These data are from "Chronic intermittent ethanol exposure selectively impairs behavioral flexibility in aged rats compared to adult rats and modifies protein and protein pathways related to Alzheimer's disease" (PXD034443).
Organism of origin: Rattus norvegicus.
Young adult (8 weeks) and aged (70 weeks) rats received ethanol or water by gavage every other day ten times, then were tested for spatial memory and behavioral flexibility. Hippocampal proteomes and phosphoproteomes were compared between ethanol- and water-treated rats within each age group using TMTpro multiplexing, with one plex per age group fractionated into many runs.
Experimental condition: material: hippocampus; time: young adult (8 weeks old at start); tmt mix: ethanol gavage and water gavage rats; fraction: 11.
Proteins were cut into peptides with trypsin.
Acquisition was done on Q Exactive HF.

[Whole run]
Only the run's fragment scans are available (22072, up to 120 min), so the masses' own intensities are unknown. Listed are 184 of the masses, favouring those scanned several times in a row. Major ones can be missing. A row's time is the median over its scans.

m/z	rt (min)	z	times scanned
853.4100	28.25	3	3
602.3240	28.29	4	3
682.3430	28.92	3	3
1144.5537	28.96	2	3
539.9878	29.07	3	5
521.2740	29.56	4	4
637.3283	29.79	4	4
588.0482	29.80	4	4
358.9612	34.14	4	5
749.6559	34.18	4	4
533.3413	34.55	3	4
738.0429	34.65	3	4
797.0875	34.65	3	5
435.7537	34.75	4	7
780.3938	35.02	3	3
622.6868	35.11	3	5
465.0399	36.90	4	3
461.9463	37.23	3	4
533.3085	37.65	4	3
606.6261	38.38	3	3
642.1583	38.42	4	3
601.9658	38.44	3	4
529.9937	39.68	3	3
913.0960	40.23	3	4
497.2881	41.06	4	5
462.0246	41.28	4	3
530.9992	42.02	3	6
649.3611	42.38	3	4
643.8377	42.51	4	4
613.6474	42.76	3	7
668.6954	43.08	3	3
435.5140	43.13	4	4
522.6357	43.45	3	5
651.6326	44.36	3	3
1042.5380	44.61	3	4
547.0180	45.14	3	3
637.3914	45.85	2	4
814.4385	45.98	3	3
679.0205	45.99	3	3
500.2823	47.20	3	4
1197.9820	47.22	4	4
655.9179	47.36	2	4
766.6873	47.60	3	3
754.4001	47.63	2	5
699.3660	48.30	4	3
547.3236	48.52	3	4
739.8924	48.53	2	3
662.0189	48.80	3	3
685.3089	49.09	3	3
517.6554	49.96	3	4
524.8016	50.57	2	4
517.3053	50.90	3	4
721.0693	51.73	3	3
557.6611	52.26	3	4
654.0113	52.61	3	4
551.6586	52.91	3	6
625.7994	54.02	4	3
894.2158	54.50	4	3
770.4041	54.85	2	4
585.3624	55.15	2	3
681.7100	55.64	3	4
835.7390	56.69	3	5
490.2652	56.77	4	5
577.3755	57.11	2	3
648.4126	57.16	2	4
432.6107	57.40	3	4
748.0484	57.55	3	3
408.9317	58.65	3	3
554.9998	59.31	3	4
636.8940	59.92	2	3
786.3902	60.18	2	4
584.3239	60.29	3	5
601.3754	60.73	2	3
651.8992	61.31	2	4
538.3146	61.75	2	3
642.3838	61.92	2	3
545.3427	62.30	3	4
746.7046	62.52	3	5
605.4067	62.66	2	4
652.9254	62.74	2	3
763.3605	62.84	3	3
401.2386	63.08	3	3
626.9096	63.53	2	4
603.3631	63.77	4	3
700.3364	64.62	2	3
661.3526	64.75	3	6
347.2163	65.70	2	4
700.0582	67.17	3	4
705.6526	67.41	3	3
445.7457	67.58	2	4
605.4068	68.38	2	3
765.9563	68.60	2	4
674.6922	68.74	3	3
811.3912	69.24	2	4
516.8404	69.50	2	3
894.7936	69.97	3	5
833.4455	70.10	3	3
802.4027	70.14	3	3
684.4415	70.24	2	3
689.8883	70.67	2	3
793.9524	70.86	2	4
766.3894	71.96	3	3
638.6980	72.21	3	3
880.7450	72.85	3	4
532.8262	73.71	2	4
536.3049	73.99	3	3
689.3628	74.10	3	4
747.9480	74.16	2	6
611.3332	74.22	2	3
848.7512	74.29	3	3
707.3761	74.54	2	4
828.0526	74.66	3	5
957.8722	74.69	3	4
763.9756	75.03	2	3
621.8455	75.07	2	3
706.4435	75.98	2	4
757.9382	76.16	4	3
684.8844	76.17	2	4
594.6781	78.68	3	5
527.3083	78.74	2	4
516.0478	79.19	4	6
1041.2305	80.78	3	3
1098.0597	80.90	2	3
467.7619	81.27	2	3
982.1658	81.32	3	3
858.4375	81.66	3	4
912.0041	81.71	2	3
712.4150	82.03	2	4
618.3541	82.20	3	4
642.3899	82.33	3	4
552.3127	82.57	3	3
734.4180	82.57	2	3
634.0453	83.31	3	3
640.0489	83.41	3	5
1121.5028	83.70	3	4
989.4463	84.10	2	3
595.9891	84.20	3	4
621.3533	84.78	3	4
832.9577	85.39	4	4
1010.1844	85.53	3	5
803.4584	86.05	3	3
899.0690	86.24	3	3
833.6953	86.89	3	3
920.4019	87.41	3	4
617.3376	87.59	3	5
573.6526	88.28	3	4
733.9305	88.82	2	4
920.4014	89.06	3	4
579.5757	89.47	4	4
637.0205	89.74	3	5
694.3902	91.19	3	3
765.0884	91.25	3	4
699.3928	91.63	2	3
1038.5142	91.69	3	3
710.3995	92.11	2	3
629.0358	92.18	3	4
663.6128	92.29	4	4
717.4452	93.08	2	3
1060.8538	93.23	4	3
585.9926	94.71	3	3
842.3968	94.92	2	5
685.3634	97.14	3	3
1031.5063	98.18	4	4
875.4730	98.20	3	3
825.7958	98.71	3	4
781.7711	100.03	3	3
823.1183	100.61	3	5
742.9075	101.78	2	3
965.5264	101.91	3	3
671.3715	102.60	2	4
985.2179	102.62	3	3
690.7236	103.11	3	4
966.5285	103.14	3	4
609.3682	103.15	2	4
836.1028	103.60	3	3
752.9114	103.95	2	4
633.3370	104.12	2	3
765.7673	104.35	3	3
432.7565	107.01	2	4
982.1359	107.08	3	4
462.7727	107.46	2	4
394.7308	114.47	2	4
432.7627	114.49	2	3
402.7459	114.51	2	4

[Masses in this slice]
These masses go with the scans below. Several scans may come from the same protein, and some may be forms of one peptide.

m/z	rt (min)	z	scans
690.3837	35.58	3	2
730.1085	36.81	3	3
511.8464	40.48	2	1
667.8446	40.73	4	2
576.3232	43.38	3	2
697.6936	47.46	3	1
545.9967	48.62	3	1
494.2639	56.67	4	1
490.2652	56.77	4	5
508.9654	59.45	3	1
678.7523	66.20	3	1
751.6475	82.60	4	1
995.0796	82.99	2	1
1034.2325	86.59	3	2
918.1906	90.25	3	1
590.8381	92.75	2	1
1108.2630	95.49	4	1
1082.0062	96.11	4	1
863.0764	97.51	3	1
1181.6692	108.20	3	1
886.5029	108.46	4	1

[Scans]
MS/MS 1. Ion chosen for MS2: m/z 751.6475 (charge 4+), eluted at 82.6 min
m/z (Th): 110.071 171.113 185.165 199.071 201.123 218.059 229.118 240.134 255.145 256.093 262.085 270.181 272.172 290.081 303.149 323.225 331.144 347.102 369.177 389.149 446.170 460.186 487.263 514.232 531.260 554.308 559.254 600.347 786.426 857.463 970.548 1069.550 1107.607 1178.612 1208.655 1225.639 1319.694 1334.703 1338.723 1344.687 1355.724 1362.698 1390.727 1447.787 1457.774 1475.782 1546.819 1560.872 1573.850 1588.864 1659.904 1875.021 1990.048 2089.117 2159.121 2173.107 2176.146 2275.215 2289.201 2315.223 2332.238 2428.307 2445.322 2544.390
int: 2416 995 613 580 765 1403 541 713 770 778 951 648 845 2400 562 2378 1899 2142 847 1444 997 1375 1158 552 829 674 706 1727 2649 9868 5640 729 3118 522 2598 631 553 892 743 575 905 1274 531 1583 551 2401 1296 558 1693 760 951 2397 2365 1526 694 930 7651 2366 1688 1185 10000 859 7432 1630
Top candidate: (+304.21)-LGC(+57.02)EVLGVSVDSQFTHLAWINTPR, 90%
Protein: Peroxiredoxin-2 (rCG_51106, A6IY45)
Ions assigned: 857.46 is y7 | 970.55 is y8 | 1107.61 is y9 | 786.43 is y6 | 1208.66 is y10 | 110.07 is imm H | 347.10 is internal GC(+57.02)E | 600.35 is y5 | 389.15 is internal C(+57.02)EV | 487.26 is y4 | 446.17 is internal GC(+57.02)EV | 1355.72 is y11 | 272.17 is y2 | 255.15 is y2-NH3 | 554.31 is y9 2+ | 270.18 is internal VLG

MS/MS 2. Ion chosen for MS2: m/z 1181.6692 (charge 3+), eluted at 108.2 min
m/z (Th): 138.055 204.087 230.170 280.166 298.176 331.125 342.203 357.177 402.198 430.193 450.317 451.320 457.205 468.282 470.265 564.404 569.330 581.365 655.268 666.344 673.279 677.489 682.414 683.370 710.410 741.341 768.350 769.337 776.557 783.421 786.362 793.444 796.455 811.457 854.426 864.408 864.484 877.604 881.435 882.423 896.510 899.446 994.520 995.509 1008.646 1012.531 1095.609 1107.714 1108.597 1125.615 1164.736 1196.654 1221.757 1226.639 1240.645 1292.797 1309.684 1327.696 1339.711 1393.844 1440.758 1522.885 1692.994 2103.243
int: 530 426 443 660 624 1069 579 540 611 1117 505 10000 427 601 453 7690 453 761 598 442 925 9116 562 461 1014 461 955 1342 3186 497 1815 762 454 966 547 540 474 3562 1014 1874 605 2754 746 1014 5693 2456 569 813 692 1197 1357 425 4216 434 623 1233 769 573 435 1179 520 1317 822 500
Top candidate: SENVQDLLLLDVTPLSLGIETAGGVMTVLIK(+304.21), 99%
Protein: Heat shock cognate 71 kDa protein (Hspa8, P63018)
Ions assigned: 451.32 is y1 | 677.49 is y3 | 564.40 is y2 | 1008.65 is y6 | 1221.76 is y9 | 877.60 is y5 | 776.56 is y4 | 899.45 is b8 | 1012.53 is b9 | 882.42 is b8-NH3 | 786.36 is b7 | 1164.74 is y8 | 769.34 is b7-NH3 | 1522.89 is y12 | 1292.80 is y10 | 1125.62 is b10 | 1393.84 is y11 | 430.19 is b4 | 331.13 is b3 | 881.44 is b8-H2O | 995.51 is b9-NH3 | 768.35 is b7-H2O | 673.28 is b6 | 1692.99 is y14 | 1107.71 is y7 | 581.37 is internal PLSLGI | 994.52 is b9-H2O | 1108.60 is b10-NH3 | 280.17 is internal VTP-H2O | 298.18 is internal VTP | 1240.65 is b11 | 402.20 is a4 | 468.28 is internal PLSLG | 655.27 is b6-H2O | 342.20 is internal DLL | 357.18 is internal QDL | 1440.76 is b13 | 2103.24 is y18 | 470.27 is internal QDLL | 1339.71 is b12 | 457.21 is internal NVQD

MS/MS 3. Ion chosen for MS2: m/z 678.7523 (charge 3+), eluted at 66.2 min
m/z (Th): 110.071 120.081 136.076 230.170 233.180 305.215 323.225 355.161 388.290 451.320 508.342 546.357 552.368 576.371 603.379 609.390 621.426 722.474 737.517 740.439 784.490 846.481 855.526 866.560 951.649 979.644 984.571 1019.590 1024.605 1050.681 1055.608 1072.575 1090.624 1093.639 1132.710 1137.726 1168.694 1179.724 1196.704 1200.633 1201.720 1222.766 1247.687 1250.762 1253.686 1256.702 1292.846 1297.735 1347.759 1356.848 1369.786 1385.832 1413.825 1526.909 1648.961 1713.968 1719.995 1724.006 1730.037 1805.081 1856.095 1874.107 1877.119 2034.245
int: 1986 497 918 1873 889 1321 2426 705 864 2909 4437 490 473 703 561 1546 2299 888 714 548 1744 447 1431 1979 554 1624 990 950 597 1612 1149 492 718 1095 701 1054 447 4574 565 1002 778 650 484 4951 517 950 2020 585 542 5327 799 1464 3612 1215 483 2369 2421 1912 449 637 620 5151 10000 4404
Top candidate: (+304.21)-K(+304.21)EIAEAYLGK(+304.21), 99%
Protein: Heat shock cognate 71 kDa protein (Hspa8, P63018)
Ions assigned: 1250.76 is b6 | 1179.72 is b5 | 508.34 is y2 | 2034.25 is precursor | 1413.83 is b7 | 451.32 is y1 | 621.43 is y3 | 866.56 is b2 | 784.49 is y4 | 979.64 is b3 | 1050.68 is b4 | 1385.83 is a7 | 855.53 is y5 | 305.22 is intact tag | 1526.91 is b8 | 1055.61 is y7 | 984.57 is y6 | 136.08 is imm Y | 737.52 is b1 | 1222.77 is a6 | 1297.74 is y9 | 951.65 is a3 | 1168.69 is y8

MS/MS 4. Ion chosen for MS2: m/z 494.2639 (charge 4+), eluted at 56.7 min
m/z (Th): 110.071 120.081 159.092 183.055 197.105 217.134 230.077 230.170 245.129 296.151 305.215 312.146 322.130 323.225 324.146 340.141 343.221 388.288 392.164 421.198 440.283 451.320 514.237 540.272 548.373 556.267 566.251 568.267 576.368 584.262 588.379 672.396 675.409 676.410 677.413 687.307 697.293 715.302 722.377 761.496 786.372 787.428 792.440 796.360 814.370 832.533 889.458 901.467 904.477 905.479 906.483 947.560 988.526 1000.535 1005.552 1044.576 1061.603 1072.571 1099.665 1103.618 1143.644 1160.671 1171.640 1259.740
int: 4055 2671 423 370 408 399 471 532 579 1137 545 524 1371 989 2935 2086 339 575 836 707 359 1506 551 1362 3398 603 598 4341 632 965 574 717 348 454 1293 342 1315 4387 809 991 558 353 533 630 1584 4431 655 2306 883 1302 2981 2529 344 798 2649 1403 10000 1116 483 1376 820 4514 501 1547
Top candidate: HW(+15.99)PFMVVNDAGRPK(+304.21), 85%; HWPFM(+15.99)VVNDAGRPK(+304.21), 5%; H(+15.99)WPFMVVNDAGRPK(+304.21), 5%
The site of the modification is ambiguous.
Protein: Heat shock cognate 71 kDa protein (Hspa8, P63018)
Ions assigned, taking the likeliest candidate: 1061.60 is y7 | 1160.67 is y8 | 832.53 is y5 | 715.30 is b5 | 110.07 is imm H | 548.37 is y2 | 120.08 is imm F | 947.56 is y6 | 340.14 is b2 | 814.37 is b6 | 1259.74 is y9 | 451.32 is y1 | 1044.58 is y7-NH3 | 322.13 is b2-H2O | 697.29 is b5-H2O | 761.50 is y4 | 584.26 is b4 | 1143.64 is y8-NH3 | 796.36 is b6-H2O | 556.27 is a4 | 566.25 is b4-H2O | 245.13 is internal PF | 786.37 is a6 | 305.22 is intact tag | 312.15 is a2 | 230.08 is internal ND | 159.09 is imm W | 217.13 is internal PF-CO | 687.31 is a5

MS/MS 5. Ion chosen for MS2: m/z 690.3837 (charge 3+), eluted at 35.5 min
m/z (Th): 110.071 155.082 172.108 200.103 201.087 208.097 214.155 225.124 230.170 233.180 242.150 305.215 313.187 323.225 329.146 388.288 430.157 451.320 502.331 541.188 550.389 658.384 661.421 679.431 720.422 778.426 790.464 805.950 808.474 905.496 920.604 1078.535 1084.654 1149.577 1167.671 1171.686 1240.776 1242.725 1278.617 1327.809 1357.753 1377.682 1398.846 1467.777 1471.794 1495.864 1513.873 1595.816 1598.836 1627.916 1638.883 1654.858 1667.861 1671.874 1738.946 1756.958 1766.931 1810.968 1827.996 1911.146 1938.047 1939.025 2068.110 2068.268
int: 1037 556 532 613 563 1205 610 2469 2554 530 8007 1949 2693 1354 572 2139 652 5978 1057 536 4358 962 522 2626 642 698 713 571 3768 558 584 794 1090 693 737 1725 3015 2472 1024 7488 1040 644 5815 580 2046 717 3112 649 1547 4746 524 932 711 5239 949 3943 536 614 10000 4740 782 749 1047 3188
Top candidate: LQAENDASK(+304.21)EEVK(+304.21), 99%
Protein: Kinesin-1 heavy chain (Kif5b, Q2PQA9)
Ions assigned: 1828.00 is y11 | 242.15 is b2 | 1327.81 is y6 | 451.32 is y1 | 1398.85 is y7 | 1627.92 is y9 | 550.39 is y2 | 1756.96 is y10 | 808.47 is y4 | 1513.87 is y8 | 1240.78 is y5 | 313.19 is b3 | 679.43 is y3 | 225.12 is b2-NH3 | 305.22 is intact tag | 1738.95 is y10-H2O | 1938.05 is y12-H2O | 1939.03 is y12-NH3 | 1495.86 is y8-H2O | 790.46 is y4-H2O | 778.43 is internal SK(+304.21)EE | 430.16 is internal AEND | 720.42 is internal ASK(+304.21)E | 1810.97 is y11-NH3 | 200.10 is internal QA | 214.16 is a2 | 329.15 is internal QAE | 805.95 is y9-NH3 2+ | 201.09 is internal AE | 905.50 is y11-H2O 2+ | 172.11 is internal QA-CO | 661.42 is y3-H2O

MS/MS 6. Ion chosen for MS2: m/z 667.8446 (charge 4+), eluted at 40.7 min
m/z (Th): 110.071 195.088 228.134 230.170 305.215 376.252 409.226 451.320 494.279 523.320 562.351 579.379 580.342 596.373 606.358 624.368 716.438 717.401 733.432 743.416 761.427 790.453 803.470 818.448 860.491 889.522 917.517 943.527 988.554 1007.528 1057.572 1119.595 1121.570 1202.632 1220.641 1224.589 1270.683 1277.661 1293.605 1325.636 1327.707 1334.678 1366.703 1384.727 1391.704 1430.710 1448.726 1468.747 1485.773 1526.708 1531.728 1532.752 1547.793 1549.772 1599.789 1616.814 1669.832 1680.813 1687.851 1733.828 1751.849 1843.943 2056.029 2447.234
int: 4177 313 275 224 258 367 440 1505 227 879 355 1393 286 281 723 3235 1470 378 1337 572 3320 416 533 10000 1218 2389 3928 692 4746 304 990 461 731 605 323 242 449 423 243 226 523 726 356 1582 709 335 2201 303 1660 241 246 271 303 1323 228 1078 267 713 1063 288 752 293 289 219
Top candidate: (+304.21)-AFTHGVAMTGGGGVNM(+15.99)GSHQK(+304.21), 99%
Protein: Gamma-adducin (Add3, Q62847)
Ions assigned: 818.45 is b5 | 988.55 is b7 | 110.07 is imm H | 917.52 is b6 | 761.43 is b4 | 624.37 is b3 | 889.52 is a6 | 1448.73 is b13 | 1485.77 is y13-CH4SO | 1384.73 is y12-CH4SO | 451.32 is y1 | 716.44 is y3 | 579.38 is y2 | 733.43 is a4 | 1549.77 is y13 | 860.49 is y5 | 1616.81 is y14-CH4SO | 1687.85 is y15-CH4SO | 1057.57 is y7-CH4SO | 523.32 is b2 | 1751.85 is y15 | 1121.57 is y7 | 1334.68 is b11 | 606.36 is b3-H2O | 1680.81 is y14 | 1391.70 is b12 | 943.53 is y6-CH4SO | 1202.63 is b9-H2O | 743.42 is b4-H2O | 803.47 is y4 | 1327.71 is y11-CH4SO | 1119.60 is b8 | 1270.68 is y10-CH4SO | 1277.66 is b10 | 790.45 is a5 | 376.25 is b1 | 562.35 is y2-NH3 | 1430.71 is b13-H2O | 1220.64 is b9 | 195.09 is internal HG | 1007.53 is y6 | 1547.79 is b14 | 1843.94 is y17-CH4SO | 1733.83 is y15-H2O | 596.37 is a3 | 228.13 is internal GVA | 1532.75 is y13-NH3 | 305.22 is intact tag

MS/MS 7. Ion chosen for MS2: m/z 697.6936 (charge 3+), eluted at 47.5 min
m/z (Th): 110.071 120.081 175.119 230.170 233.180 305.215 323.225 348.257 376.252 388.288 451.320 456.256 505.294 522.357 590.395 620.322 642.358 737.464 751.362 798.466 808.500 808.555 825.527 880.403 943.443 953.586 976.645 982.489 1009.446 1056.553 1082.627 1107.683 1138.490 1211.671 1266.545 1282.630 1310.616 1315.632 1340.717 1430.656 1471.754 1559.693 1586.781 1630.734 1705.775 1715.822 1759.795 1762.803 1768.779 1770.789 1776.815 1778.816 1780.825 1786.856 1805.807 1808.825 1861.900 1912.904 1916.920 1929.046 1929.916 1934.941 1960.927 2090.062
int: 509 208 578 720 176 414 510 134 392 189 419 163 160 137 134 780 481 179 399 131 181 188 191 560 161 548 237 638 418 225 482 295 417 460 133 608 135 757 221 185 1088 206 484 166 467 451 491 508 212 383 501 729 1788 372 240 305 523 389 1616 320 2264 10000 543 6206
Top candidate: (+304.21)-AEDMEEEQAFK(+304.21)R, 99%
Protein: Heterogeneous nuclear ribonucleoprotein K (Hnrnpk, P61980)
Ions assigned: 1471.75 is y9 | 620.32 is b3 | 175.12 is y1 | 880.40 is b5 | 953.59 is y5 | 1586.78 is y10 | 1082.63 is y6 | 1211.67 is y7 | 1715.82 is y11 | 1009.45 is b6 | 1138.49 is b7 | 305.22 is intact tag | 751.36 is b4 | 376.25 is b1 | 1340.72 is y8 | 120.08 is imm F | 825.53 is y4 | 808.50 is y4-NH3 | 737.46 is y3-NH3 | 505.29 is b2 | 590.40 is y2-NH3 | 348.26 is a1 | 1266.55 is b8

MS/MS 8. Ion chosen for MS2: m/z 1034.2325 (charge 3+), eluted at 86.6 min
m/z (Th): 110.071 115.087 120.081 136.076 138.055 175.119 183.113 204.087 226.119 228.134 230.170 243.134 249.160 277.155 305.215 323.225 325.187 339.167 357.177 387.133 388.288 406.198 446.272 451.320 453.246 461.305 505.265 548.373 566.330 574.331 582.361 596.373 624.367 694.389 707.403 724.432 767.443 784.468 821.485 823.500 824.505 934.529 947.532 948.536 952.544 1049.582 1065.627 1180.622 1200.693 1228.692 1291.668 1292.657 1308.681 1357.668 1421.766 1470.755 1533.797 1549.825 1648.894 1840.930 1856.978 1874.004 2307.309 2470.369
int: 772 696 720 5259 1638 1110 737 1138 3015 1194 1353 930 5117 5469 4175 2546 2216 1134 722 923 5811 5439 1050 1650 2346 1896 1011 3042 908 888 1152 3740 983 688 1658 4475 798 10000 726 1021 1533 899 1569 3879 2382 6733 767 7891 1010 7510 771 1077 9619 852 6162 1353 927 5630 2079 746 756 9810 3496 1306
Top candidate: YLEVQYK(+304.21)PQVQIQMTYPLQGLTR, 90%
Protein: Cell adhesion molecule 1 (Cadm1, Q6AYP5)
Ions assigned: 784.47 is y7 | 1228.69 is b7 | 277.16 is b2 | 406.20 is b3 | 136.08 is imm Y | 249.16 is a2 | 724.43 is internal QYK(+304.21) | 305.22 is intact tag | 453.25 is internal PQVQ | 325.19 is internal PQV | 947.53 is y8 | 339.17 is internal EVQ-H2O | 175.12 is y1 | 446.27 is y4 | 823.50 is internal VQYK(+304.21) | 505.27 is b4 | 1200.69 is a7 | 566.33 is internal PQVQI | 574.33 is y5 | 767.44 is y7-NH3 | 821.49 is internal QYK(+304.21)P | 357.18 is internal EVQ | 694.39 is internal PQVQIQ

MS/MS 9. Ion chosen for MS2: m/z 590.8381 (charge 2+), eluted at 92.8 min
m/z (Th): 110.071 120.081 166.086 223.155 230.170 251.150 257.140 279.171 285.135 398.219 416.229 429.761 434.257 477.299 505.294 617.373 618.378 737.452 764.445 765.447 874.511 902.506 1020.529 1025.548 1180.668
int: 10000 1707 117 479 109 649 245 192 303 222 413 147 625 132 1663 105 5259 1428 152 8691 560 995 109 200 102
Top candidate: (+304.21)-EALFHLF, 99%
Protein: Zyg-11 family member B, cell cycle regulator (Zyg11b, F1M8P2)
Ions assigned: 110.07 is imm H | 765.45 is b4 | 618.38 is b3 | 120.08 is imm F | 505.29 is b2 | 737.45 is a4 | 902.51 is b5 | 251.15 is internal HL | 434.26 is b1 | 874.51 is a5 | 223.16 is internal HL-CO | 416.23 is y3 | 285.14 is internal FH | 257.14 is internal FH-CO | 398.22 is y3-H2O | 279.17 is y2 | 477.30 is a2 | 166.09 is y1 | 1180.67 is precursor

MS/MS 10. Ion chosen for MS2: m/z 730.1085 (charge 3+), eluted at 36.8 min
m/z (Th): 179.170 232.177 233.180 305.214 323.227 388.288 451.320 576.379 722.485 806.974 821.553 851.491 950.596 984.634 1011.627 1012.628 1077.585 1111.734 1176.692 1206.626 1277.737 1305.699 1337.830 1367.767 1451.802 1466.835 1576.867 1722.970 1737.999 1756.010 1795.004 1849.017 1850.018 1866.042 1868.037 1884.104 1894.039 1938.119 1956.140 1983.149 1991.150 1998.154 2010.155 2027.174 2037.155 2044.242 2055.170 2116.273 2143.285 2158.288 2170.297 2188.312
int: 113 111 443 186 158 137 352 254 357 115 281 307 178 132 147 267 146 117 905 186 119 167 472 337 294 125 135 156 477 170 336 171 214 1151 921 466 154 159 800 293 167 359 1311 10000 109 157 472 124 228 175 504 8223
Top candidate: (+304.21)-ASLSSQADLQK(+304.21)K(+304.21), 90%
Protein: Protein cordon-bleu (Cobl, D3ZUI5)
Ions assigned: 2188.31 is precursor | 1738.00 is b11 | 451.32 is y1 | 305.21 is intact tag | 1305.70 is b10 | 806.97 is y9 2+

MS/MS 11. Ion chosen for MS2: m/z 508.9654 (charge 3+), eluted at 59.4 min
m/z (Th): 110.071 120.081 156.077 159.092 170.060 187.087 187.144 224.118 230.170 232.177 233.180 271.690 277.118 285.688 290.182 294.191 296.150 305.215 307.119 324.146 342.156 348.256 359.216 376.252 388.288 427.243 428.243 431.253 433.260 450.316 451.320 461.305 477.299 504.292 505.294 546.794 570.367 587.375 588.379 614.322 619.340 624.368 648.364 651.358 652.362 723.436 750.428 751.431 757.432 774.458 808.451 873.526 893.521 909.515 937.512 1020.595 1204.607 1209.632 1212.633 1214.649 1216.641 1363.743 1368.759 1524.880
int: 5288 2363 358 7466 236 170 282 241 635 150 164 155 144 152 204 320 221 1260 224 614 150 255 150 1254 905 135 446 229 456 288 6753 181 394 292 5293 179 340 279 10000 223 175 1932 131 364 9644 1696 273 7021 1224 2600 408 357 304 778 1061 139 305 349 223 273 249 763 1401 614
Top candidate: (+304.21)-AEFVWHK(+304.21), 99%
Protein: Sorting nexin-4 (Snx4, A0A8I6AAD8)
Ions assigned: 588.38 is y2 | 652.36 is b3 | 159.09 is imm W | 751.43 is b4 | 451.32 is y1 | 505.29 is b2 | 110.07 is imm H | 774.46 is y3 | 120.08 is imm F | 624.37 is a3 | 723.44 is a4 | 305.22 is intact tag | 376.25 is b1 | 757.43 is y3-NH3 | 937.51 is b5 | 909.52 is a5 | 324.15 is internal WH | 1524.88 is precursor | 477.30 is a2 | 873.53 is y4 | 570.37 is y2-H2O | 348.26 is a1 | 296.15 is internal WH-CO | 277.12 is internal EF | 1020.60 is y5

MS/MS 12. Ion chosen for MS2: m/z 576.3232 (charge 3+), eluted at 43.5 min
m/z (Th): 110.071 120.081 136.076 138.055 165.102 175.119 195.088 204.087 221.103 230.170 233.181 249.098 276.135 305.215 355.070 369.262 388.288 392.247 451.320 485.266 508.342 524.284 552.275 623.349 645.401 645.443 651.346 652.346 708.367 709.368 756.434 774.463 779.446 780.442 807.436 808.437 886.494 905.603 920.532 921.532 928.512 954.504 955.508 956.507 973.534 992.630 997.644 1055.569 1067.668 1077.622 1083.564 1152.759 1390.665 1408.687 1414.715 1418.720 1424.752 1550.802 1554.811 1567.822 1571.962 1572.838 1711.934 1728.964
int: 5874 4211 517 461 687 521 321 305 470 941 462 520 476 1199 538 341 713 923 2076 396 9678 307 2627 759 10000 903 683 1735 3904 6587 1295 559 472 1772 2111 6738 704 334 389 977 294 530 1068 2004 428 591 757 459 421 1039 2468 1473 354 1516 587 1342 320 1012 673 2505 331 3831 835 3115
Top candidate: (+304.21)-SC(+57.02)VGVFQHGK(+304.21), 99%
Protein: Heat shock cognate 71 kDa protein (Hspa8, P63018) (or a close relative)
Ions assigned: 645.40 is y3 | 508.34 is y2 | 110.07 is imm H | 120.08 is imm F | 708.37 is b4 | 552.28 is b2 | 807.44 is b5 | 451.32 is y1 | 756.43 is y4-NH3 | 305.22 is intact tag | 392.25 is b1 | 623.35 is a3 | 651.35 is b3 | 954.50 is b6 | 276.14 is internal FQ | 779.45 is a5 | 920.53 is y5 | 195.09 is internal HG | 524.28 is a2

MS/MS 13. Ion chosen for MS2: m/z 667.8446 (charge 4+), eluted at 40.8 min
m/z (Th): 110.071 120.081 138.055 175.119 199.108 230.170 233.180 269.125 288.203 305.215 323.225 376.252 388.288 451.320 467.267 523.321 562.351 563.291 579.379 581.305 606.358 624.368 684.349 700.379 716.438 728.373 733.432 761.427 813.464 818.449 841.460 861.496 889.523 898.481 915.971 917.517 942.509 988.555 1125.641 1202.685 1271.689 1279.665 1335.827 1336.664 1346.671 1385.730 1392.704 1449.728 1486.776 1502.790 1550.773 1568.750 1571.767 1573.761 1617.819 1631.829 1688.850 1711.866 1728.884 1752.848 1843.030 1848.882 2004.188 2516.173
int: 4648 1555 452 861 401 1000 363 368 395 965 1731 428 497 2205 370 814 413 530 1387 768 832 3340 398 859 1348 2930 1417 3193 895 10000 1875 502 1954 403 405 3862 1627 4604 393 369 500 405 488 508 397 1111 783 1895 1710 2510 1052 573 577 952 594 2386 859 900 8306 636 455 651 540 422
Same precursor as scan 6 and at about the same time. Recurring here: scan 6's b3, b4, b5, b6, b7, y1, y2 and y3.
Top candidate: (+304.21)-AFTHGVAMTGGGGVNM(+15.99)GSHQK(+304.21), 75%; (+304.21)-AFTHGVAM(+15.99)TGGGGVNMGSHQK(+304.21), 20%
The site of the modification is ambiguous.
Protein: Gamma-adducin (Add3, Q62847)
Ions assigned, taking the likeliest candidate: 818.45 is b5 | 110.07 is imm H | 988.56 is b7 | 917.52 is b6 | 624.37 is b3 | 761.43 is b4 | 451.32 is y1 | 889.52 is a6 | 120.08 is imm F | 733.43 is a4 | 579.38 is y2 | 716.44 is y3 | 305.22 is intact tag | 606.36 is b3-H2O | 523.32 is b2 | 1848.88 is b17-NH3 | 376.25 is b1 | 562.35 is y2-NH3

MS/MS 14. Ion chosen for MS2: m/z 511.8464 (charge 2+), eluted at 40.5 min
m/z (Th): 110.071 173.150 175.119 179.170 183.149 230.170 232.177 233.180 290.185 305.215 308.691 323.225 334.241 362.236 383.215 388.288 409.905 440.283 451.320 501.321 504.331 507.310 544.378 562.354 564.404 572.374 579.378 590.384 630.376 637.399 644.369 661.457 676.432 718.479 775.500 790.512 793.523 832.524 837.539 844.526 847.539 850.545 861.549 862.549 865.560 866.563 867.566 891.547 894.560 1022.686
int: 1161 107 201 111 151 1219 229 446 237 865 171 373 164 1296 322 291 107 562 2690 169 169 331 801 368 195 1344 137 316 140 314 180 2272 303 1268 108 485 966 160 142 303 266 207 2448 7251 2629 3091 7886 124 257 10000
Top candidate: unidentified

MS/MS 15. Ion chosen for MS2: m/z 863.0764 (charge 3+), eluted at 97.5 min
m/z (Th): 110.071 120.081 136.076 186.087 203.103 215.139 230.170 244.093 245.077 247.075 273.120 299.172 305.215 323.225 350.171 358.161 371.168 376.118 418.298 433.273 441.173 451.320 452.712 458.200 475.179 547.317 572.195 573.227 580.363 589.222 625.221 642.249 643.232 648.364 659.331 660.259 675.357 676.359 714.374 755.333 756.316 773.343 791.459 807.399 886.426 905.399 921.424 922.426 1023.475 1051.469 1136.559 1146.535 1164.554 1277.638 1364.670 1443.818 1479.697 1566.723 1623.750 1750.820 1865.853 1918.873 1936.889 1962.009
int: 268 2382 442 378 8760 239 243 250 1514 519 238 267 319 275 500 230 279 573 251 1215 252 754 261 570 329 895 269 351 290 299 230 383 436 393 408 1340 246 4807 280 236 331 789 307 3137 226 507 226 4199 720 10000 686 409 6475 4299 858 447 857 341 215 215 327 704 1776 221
Top candidate: (+304.21)-QNEMN(+0.98)ELISDSGQNAITSFPS, 99%
Protein: Gap junction protein (Gjb6, A6KHB2)
Ions assigned: 1051.47 is b6 | 203.10 is y2 | 1164.55 is b7 | 676.36 is b3 | 1277.64 is b8 | 922.43 is b5 | 807.40 is b4 | 120.08 is imm F | 1936.89 is b15 | 245.08 is internal N(+0.98)E | 433.27 is b1 | 547.32 is b2 | 1364.67 is b9 | 1479.70 is b10 | 1023.48 is a6 | 1918.87 is b15-H2O | 1136.56 is a7 | 376.12 is internal EMN(+0.98) | 247.08 is internal MN(+0.98) | 905.40 is b5-NH3 | 350.17 is y3 | 1146.54 is b7-H2O | 659.33 is b3-NH3 | 648.36 is a3 | 186.09 is internal GQ | 1566.72 is b11 | 1865.85 is b14 | 305.22 is intact tag | 371.17 is internal GQNA | 299.17 is internal NAI | 244.09 is internal NE | 215.14 is internal IT | 273.12 is internal SGQ | 358.16 is internal N(+0.98)EL | 1623.75 is b12

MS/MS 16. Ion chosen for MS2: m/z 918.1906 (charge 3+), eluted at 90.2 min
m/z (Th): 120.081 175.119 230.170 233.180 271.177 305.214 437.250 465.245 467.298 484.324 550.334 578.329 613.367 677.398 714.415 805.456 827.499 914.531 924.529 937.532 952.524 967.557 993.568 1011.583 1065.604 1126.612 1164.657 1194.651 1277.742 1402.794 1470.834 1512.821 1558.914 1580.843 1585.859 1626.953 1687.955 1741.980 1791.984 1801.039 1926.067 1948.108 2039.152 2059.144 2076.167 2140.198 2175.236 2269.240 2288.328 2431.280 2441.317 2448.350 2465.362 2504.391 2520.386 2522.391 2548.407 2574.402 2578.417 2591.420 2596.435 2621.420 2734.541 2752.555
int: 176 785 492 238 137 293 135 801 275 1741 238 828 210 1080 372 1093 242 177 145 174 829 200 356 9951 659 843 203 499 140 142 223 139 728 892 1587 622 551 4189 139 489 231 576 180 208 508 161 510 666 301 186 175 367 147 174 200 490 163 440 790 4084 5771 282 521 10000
Top candidate: (+304.21)-C(+57.02)IVQFLEK(+304.21)DPSLTEPVIR, 99%
Protein: Serine/threonine-protein phosphatase 2A 56 kDa regulatory subunit (Ppp2r5e, A0ABK0LBC2)
Ions assigned: 2752.56 is precursor | 1011.58 is y9 | 1741.98 is b9 | 484.32 is y4 | 805.46 is b4 | 677.40 is b3 | 1126.61 is y10 | 952.52 is b5 | 578.33 is b2 | 465.25 is b1 | 175.12 is y1 | 1558.91 is y11 | 2269.24 is b14 | 1065.60 is b6 | 1626.95 is b8 | 1948.11 is y14 | 1687.96 is y12 | 2175.24 is y16 | 2076.17 is y15 | 1194.65 is b7 | 1801.04 is y13 | 714.42 is y6 | 2448.35 is b16-NH3 | 993.57 is y9-H2O | 2288.33 is y17 | 305.21 is intact tag | 467.30 is y4-NH3 | 827.50 is y7 | 550.33 is a2 | 1926.07 is b11 | 613.37 is y5 | 2059.14 is y15-NH3 | 2039.15 is b12 | 914.53 is y8 | 120.08 is imm F | 2140.20 is b13 | 2465.36 is b16 | 924.53 is a5 | 271.18 is y2-NH3 | 437.25 is a1

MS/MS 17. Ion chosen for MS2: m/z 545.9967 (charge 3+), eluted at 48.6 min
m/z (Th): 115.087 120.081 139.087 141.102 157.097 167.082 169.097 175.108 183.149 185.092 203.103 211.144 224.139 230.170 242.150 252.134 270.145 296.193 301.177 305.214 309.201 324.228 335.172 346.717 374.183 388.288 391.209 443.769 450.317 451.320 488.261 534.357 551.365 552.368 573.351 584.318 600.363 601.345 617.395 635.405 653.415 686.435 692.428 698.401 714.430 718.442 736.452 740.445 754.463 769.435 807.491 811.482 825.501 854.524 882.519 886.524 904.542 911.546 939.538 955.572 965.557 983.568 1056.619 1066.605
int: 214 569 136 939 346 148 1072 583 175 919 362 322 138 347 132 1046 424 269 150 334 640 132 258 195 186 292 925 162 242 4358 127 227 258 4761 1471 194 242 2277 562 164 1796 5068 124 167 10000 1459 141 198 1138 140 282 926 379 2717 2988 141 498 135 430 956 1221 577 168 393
Top candidate: FSRPLLPATTTK(+304.21), 99%
Protein: Pleckstrin and Sec7 domain containing 3 (Psd3, A0A8I5Y8H6)
Ions assigned: 714.43 is b6 | 686.44 is a6 | 552.37 is y2 | 451.32 is y1 | 882.52 is b8 | 854.52 is a8 | 601.35 is b5 | 653.42 is y3 | 573.35 is a5 | 965.56 is b9-H2O | 754.46 is y4 | 169.10 is internal PA | 252.13 is internal PAT-H2O | 955.57 is a9 | 141.10 is internal PA-CO | 811.48 is b7 | 391.21 is b3 | 185.09 is internal TT-H2O | 175.11 is internal TT-CO | 983.57 is b9 | 120.08 is imm F | 904.54 is y6-H2O | 270.15 is internal PAT | 1066.61 is b10-H2O | 825.50 is y5 | 203.10 is internal TT | 305.21 is intact tag | 211.14 is internal PL | 807.49 is y5-H2O | 534.36 is y2-H2O | 584.32 is b5-NH3 | 374.18 is b3-NH3 | 183.15 is internal PL-CO | 635.41 is y3-H2O | 301.18 is b5 2+ | 736.45 is y4-H2O | 324.23 is internal PLL | 488.26 is b4

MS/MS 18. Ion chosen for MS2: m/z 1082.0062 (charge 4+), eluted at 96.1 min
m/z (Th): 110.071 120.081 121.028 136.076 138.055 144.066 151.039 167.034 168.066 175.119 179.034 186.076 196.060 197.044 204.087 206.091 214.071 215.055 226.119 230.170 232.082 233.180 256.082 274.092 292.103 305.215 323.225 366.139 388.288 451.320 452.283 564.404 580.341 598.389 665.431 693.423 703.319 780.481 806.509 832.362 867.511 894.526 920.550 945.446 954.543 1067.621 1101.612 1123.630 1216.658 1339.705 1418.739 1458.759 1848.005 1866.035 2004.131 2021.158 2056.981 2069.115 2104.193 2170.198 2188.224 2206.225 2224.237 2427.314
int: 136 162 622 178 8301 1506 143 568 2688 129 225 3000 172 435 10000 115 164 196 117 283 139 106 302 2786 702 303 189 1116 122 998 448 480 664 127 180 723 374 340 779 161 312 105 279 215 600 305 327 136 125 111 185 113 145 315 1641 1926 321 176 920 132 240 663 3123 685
Top candidate: (+304.21)-FQLLNFSSSELK(+304.21) carrying about 2304 Da of N-glycan of unsettled composition, 90%
Protein: Cell adhesion molecule 1 (Cadm1, Q6AYP5)
Ions assigned: 204.09 is oxonium HexNAc | 138.06 is oxonium HexNAc fragment | 2224.24 is Y1 | 186.08 is oxonium HexNAc-H2O | 274.09 is oxonium NeuAc-H2O | 168.07 is oxonium HexNAc-2H2O | 2021.16 is Y0 | 144.07 is oxonium HexNAc fragment | 366.14 is oxonium HexHexNAc | 451.32 is y1 | 806.51 is b4 | 693.42 is b3 | 292.10 is oxonium NeuAc | 2427.31 is Y2 | 580.34 is b2 | 954.54 is y6 | 564.40 is y2 | 452.28 is b1 | 780.48 is y4 | 1101.61 is y7 | 867.51 is y5 | 1067.62 is b6 | 305.22 is intact tag | 920.55 is b5 | 665.43 is a3 | 120.08 is imm F

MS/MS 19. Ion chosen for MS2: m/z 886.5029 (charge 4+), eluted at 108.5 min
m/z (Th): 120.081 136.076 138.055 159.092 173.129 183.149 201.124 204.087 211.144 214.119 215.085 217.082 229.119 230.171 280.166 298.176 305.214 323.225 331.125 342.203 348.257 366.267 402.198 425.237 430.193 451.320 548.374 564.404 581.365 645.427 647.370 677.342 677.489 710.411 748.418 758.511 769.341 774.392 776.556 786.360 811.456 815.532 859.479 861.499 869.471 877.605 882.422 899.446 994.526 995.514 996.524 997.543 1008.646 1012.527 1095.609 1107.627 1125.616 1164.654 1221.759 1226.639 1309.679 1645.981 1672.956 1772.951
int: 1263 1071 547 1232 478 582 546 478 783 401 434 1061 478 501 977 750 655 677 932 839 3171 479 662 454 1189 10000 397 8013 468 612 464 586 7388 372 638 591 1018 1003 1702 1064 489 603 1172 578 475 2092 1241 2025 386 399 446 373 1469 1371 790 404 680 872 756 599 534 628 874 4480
Same neutral mass as scan 2, at another charge and at about the same time. The peaks in common include that scan's b10, y1, y2, y3, y4, y5, y6 and y9.
Top candidate: SENVQDLLLLDVTPLSLGIETAGGVMTVLIK(+304.21), 90%
Protein: Heat shock cognate 71 kDa protein (Hspa8, P63018)
Ions assigned: 451.32 is y1 | 564.40 is y2 | 677.49 is y3 | 877.61 is y5 | 899.45 is b8 | 776.56 is y4 | 1008.65 is y6 | 1012.53 is b9 | 882.42 is b8-NH3 | 430.19 is b4 | 786.36 is b7 | 217.08 is b2 | 769.34 is b7-NH3 | 280.17 is internal VTP-H2O | 331.13 is b3 | 342.20 is internal DLL | 211.14 is internal PL | 1221.76 is y9 | 298.18 is internal VTP | 1125.62 is b10 | 402.20 is a4 | 305.21 is intact tag | 183.15 is internal PL-CO | 201.12 is internal VT | 173.13 is internal VT-CO | 229.12 is internal DL | 581.37 is internal PLSLGI | 996.52 is b9-NH3 13C | 214.12 is internal NV | 995.51 is b9-NH3 | 994.53 is b9-H2O

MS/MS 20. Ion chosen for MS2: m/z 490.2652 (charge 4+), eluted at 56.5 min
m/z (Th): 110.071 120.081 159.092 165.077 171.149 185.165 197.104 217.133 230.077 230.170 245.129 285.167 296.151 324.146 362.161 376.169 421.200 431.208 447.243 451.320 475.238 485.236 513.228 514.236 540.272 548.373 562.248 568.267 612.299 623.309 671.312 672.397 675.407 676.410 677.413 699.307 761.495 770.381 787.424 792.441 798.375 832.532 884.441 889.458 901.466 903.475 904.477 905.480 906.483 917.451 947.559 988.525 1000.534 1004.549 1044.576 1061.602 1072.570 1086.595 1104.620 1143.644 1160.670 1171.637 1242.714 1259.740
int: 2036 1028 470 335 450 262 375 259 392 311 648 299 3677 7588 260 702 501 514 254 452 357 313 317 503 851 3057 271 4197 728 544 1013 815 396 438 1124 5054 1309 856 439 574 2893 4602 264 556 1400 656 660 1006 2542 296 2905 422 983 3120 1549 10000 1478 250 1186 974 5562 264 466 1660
Relative to scan 4, this peptide measures about 15.99 Da lighter. The peaks in common include that scan's y1, y2, y4, y5, y6, y7, y8 and y9. Moved by the same mass: scan 4's b2 to 324.15, b4 to 568.27, b5 to 699.31, b6 to 798.38.
Top candidate: HWPFMVVNDAGRPK(+304.21), 99%
Protein: Heat shock cognate 71 kDa protein (Hspa8, P63018)
Ions assigned: 1061.60 is y7 | 324.15 is b2 | 1160.67 is y8 | 699.31 is b5 | 832.53 is y5 | 568.27 is b4 | 296.15 is a2 | 548.37 is y2 | 947.56 is y6 | 798.38 is b6 | 110.07 is imm H | 1259.74 is y9 | 1044.58 is y7-NH3 | 761.50 is y4 | 120.08 is imm F | 671.31 is a5 | 1143.64 is y8-NH3 | 770.38 is a6 | 540.27 is a4 | 376.17 is internal PFM | 245.13 is internal PF | 431.21 is internal WPF | 421.20 is b3 | 159.09 is imm W | 1242.71 is y9-NH3 | 451.32 is y1 | 230.08 is internal ND | 475.24 is internal PFMV | 285.17 is internal AGR | 562.25 is internal WPFM | 217.13 is internal PF-CO

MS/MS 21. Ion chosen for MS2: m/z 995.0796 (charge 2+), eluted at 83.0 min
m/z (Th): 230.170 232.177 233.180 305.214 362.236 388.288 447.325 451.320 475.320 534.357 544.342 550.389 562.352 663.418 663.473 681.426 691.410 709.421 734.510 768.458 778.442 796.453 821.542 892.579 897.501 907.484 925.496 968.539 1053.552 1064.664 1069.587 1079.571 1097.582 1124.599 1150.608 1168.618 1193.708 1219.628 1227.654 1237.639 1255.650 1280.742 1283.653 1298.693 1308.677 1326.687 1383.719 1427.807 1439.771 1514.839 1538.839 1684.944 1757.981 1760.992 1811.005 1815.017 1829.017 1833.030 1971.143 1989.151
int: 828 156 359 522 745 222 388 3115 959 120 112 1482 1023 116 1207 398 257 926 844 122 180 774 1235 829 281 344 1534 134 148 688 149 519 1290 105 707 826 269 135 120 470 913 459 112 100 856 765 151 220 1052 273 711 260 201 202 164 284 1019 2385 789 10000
Top candidate: (+304.21)-GLSFSEATASALVK(+304.21), 99%
Protein: Gamma-adducin (Add3, Q62847)
Ions assigned: 1989.15 is precursor | 451.32 is y1 | 925.50 is b6 | 550.39 is y2 | 1097.58 is b8 | 821.54 is y5 | 663.47 is y3 | 1439.77 is b12 | 562.35 is b3 | 475.32 is b2 | 709.42 is b4 | 1255.65 is b10 | 1308.68 is b11-H2O | 734.51 is y4 | 892.58 is y6 | 1168.62 is b9 | 796.45 is b5 | 1326.69 is b11 | 362.24 is b1 | 1538.84 is b13 | 1150.61 is b9-H2O | 1064.66 is y8 | 305.21 is intact tag | 1079.57 is b8-H2O | 1237.64 is b10-H2O | 1280.74 is y10 | 681.43 is a4 | 447.33 is a2 | 907.48 is b6-H2O | 897.50 is a6 | 1514.84 is y12 | 1193.71 is y9 | 691.41 is b4-H2O | 1427.81 is y11 | 778.44 is b5-H2O | 1069.59 is a8 | 768.46 is a5 | 534.36 is a3 | 1227.65 is a10 | 544.34 is b3-H2O | 1298.69 is a11

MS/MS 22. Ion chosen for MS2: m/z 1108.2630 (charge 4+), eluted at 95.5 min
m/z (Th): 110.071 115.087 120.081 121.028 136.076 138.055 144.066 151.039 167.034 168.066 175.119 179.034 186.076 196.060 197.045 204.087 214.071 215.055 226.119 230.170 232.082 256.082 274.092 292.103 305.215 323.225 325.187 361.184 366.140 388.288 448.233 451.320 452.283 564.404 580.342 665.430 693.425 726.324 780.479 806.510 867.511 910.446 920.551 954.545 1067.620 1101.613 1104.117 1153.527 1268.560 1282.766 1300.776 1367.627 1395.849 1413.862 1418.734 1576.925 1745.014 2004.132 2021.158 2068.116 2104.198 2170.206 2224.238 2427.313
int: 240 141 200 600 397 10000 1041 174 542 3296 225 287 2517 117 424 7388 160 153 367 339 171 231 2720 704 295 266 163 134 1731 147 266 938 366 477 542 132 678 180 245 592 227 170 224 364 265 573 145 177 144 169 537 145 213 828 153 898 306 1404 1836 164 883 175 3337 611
Top candidate: (+304.21)-FQLLN(+2407.85)FSSSELK(+304.21) via the M+1 peak, 90%
Protein: Cell adhesion molecule 1 (Cadm1, Q6AYP5)
Ions assigned: 138.06 is oxonium HexNAc fragment | 204.09 is oxonium HexNAc | 2224.24 is Y1 | 168.07 is oxonium HexNAc-2H2O | 274.09 is oxonium NeuAc-H2O | 186.08 is oxonium HexNAc-H2O | 2021.16 is Y0 | 366.14 is oxonium HexHexNAc | 144.07 is oxonium HexNAc fragment | 451.32 is y1 | 292.10 is oxonium NeuAc | 693.43 is b3 | 2427.31 is Y2 | 806.51 is b4 | 1101.61 is y7 | 580.34 is b2 | 564.40 is y2 | 452.28 is b1 | 954.55 is y6 | 305.22 is intact tag | 1067.62 is b6 | 780.48 is y4 | 867.51 is y5 | 920.55 is b5 | 120.08 is imm F | 665.43 is a3

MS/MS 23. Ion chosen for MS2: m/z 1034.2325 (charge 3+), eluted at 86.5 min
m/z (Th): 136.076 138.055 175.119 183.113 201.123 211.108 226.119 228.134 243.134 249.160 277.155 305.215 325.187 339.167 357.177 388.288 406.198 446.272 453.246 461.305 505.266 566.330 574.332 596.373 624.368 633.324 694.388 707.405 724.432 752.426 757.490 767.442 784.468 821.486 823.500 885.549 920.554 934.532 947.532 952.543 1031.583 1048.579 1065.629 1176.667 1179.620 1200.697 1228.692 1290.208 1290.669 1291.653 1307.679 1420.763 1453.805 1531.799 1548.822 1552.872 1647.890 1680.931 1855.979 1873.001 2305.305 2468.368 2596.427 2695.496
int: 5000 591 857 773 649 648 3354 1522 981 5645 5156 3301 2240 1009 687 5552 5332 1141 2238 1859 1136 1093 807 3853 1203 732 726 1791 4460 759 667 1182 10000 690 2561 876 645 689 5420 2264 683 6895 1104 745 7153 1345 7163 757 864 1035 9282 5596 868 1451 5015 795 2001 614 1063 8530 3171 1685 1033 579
The same precursor as scan 8 and at about the same time. Shared peaks include that scan's b3, b4, b7, y1, y4, y5, y7 and y8.
Top candidate: YLEVQYK(+304.21)PQVQIQMTYPLQGLTR, 99%
Protein: Cell adhesion molecule 1 (Cadm1, Q6AYP5)
Ions assigned: 784.47 is y7 | 1307.68 is y11 | 1873.00 is y16 | 1228.69 is b7 | 1179.62 is y10 | 1048.58 is y9 | 249.16 is a2 | 1420.76 is y12 | 947.53 is y8 | 406.20 is b3 | 277.16 is b2 | 1548.82 is y13 | 136.08 is imm Y | 724.43 is internal QYK(+304.21) | 596.37 is internal YK(+304.21) | 226.12 is internal PQ | 305.22 is intact tag | 2305.31 is y17 | 823.50 is internal VQYK(+304.21) | 952.54 is b13-H2O 2+ | 325.19 is internal PQV | 453.25 is internal PQVQ | 1647.89 is y14 | 2468.37 is y18 | 228.13 is internal VQ | 1531.80 is y13-NH3 | 1200.70 is a7 | 767.44 is y7-NH3 | 446.27 is y4 | 505.27 is b4 | 566.33 is internal PQVQI | 1855.98 is y16-NH3 | 2596.43 is y19 | 339.17 is internal EVQ-H2O | 243.13 is internal LE | 1453.81 is b9 | 175.12 is y1 | 574.33 is y5 | 1552.87 is b10 | 1290.21 is y19-NH3 2+ | 633.32 is b5 | 694.39 is internal PQVQIQ | 821.49 is internal QYK(+304.21)P | 357.18 is internal EVQ | 757.49 is internal K(+304.21)PQV | 1680.93 is b11 | 2695.50 is y20

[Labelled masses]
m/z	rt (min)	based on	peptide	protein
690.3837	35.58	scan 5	LQAENDASK(+304.21)EEVK(+304.21)	Kif5b
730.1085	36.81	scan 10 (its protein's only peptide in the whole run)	(+304.21)-ASLSSQADLQK(+304.21)K(+304.21)	Cobl (rests on one peptide)
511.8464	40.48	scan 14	unassigned	-
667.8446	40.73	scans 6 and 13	(+304.21)-AFTHGVAMTGGGGVNM(+15.99)GSHQK(+304.21)	Add3
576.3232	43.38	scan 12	(+304.21)-SC(+57.02)VGVFQHGK(+304.21)	Hspa8 (or a close relative)
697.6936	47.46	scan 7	(+304.21)-AEDMEEEQAFK(+304.21)R	Hnrnpk
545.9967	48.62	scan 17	FSRPLLPATTTK(+304.21)	Psd3
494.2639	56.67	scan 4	HW(+15.99)PFMVVNDAGRPK(+304.21) (site uncertain)	Hspa8
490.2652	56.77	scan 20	HWPFMVVNDAGRPK(+304.21)	Hspa8
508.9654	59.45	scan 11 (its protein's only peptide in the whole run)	(+304.21)-AEFVWHK(+304.21)	Snx4 (rests on one peptide)
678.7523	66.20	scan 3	(+304.21)-K(+304.21)EIAEAYLGK(+304.21)	Hspa8
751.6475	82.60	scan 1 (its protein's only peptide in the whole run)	(+304.21)-LGC(+57.02)EVLGVSVDSQFTHLAWINTPR	Peroxiredoxin-2 (A6IY45) (rests on one peptide)
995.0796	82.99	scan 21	(+304.21)-GLSFSEATASALVK(+304.21)	Add3
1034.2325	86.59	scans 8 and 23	YLEVQYK(+304.21)PQVQIQMTYPLQGLTR	Cadm1
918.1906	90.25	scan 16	(+304.21)-C(+57.02)IVQFLEK(+304.21)DPSLTEPVIR	Ppp2r5e
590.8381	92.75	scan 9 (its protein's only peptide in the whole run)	(+304.21)-EALFHLF	Zyg11b (rests on one peptide)
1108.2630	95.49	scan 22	(+304.21)-FQLLN(+2407.85)FSSSELK(+304.21) via the M+1 peak	Cadm1
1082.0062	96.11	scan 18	(+304.21)-FQLLNFSSSELK(+304.21) with an N-glycan of about 2304 Da, composition not settled	Cadm1
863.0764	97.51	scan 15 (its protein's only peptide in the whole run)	(+304.21)-QNEMN(+0.98)ELISDSGQNAITSFPS	Gjb6 (rests on one peptide)
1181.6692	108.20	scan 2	SENVQDLLLLDVTPLSLGIETAGGVMTVLIK(+304.21)	Hspa8
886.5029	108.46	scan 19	SENVQDLLLLDVTPLSLGIETAGGVMTVLIK(+304.21)	Hspa8

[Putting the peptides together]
- Scans 2, 3, 4, 12, 19 and 20: 4 peptides of Heat shock cognate 71 kDa protein (Hspa8, P63018). These scans cover residues 16-25, 89-102, 128-137 and 385-415 of its 646 residues. 1 of the peptides could also come from a close relative.
- Scans 6, 13 and 21: 2 peptides of Gamma-adducin (Add3, Q62847). These scans cover residues 178-191 and 343-363 of its 705 residues.
- Scans 8, 18, 22 and 23: 2 peptides of Cell adhesion molecule 1 (Cadm1, Q6AYP5). These scans cover residues 100-111 and 239-261 of its 476 residues.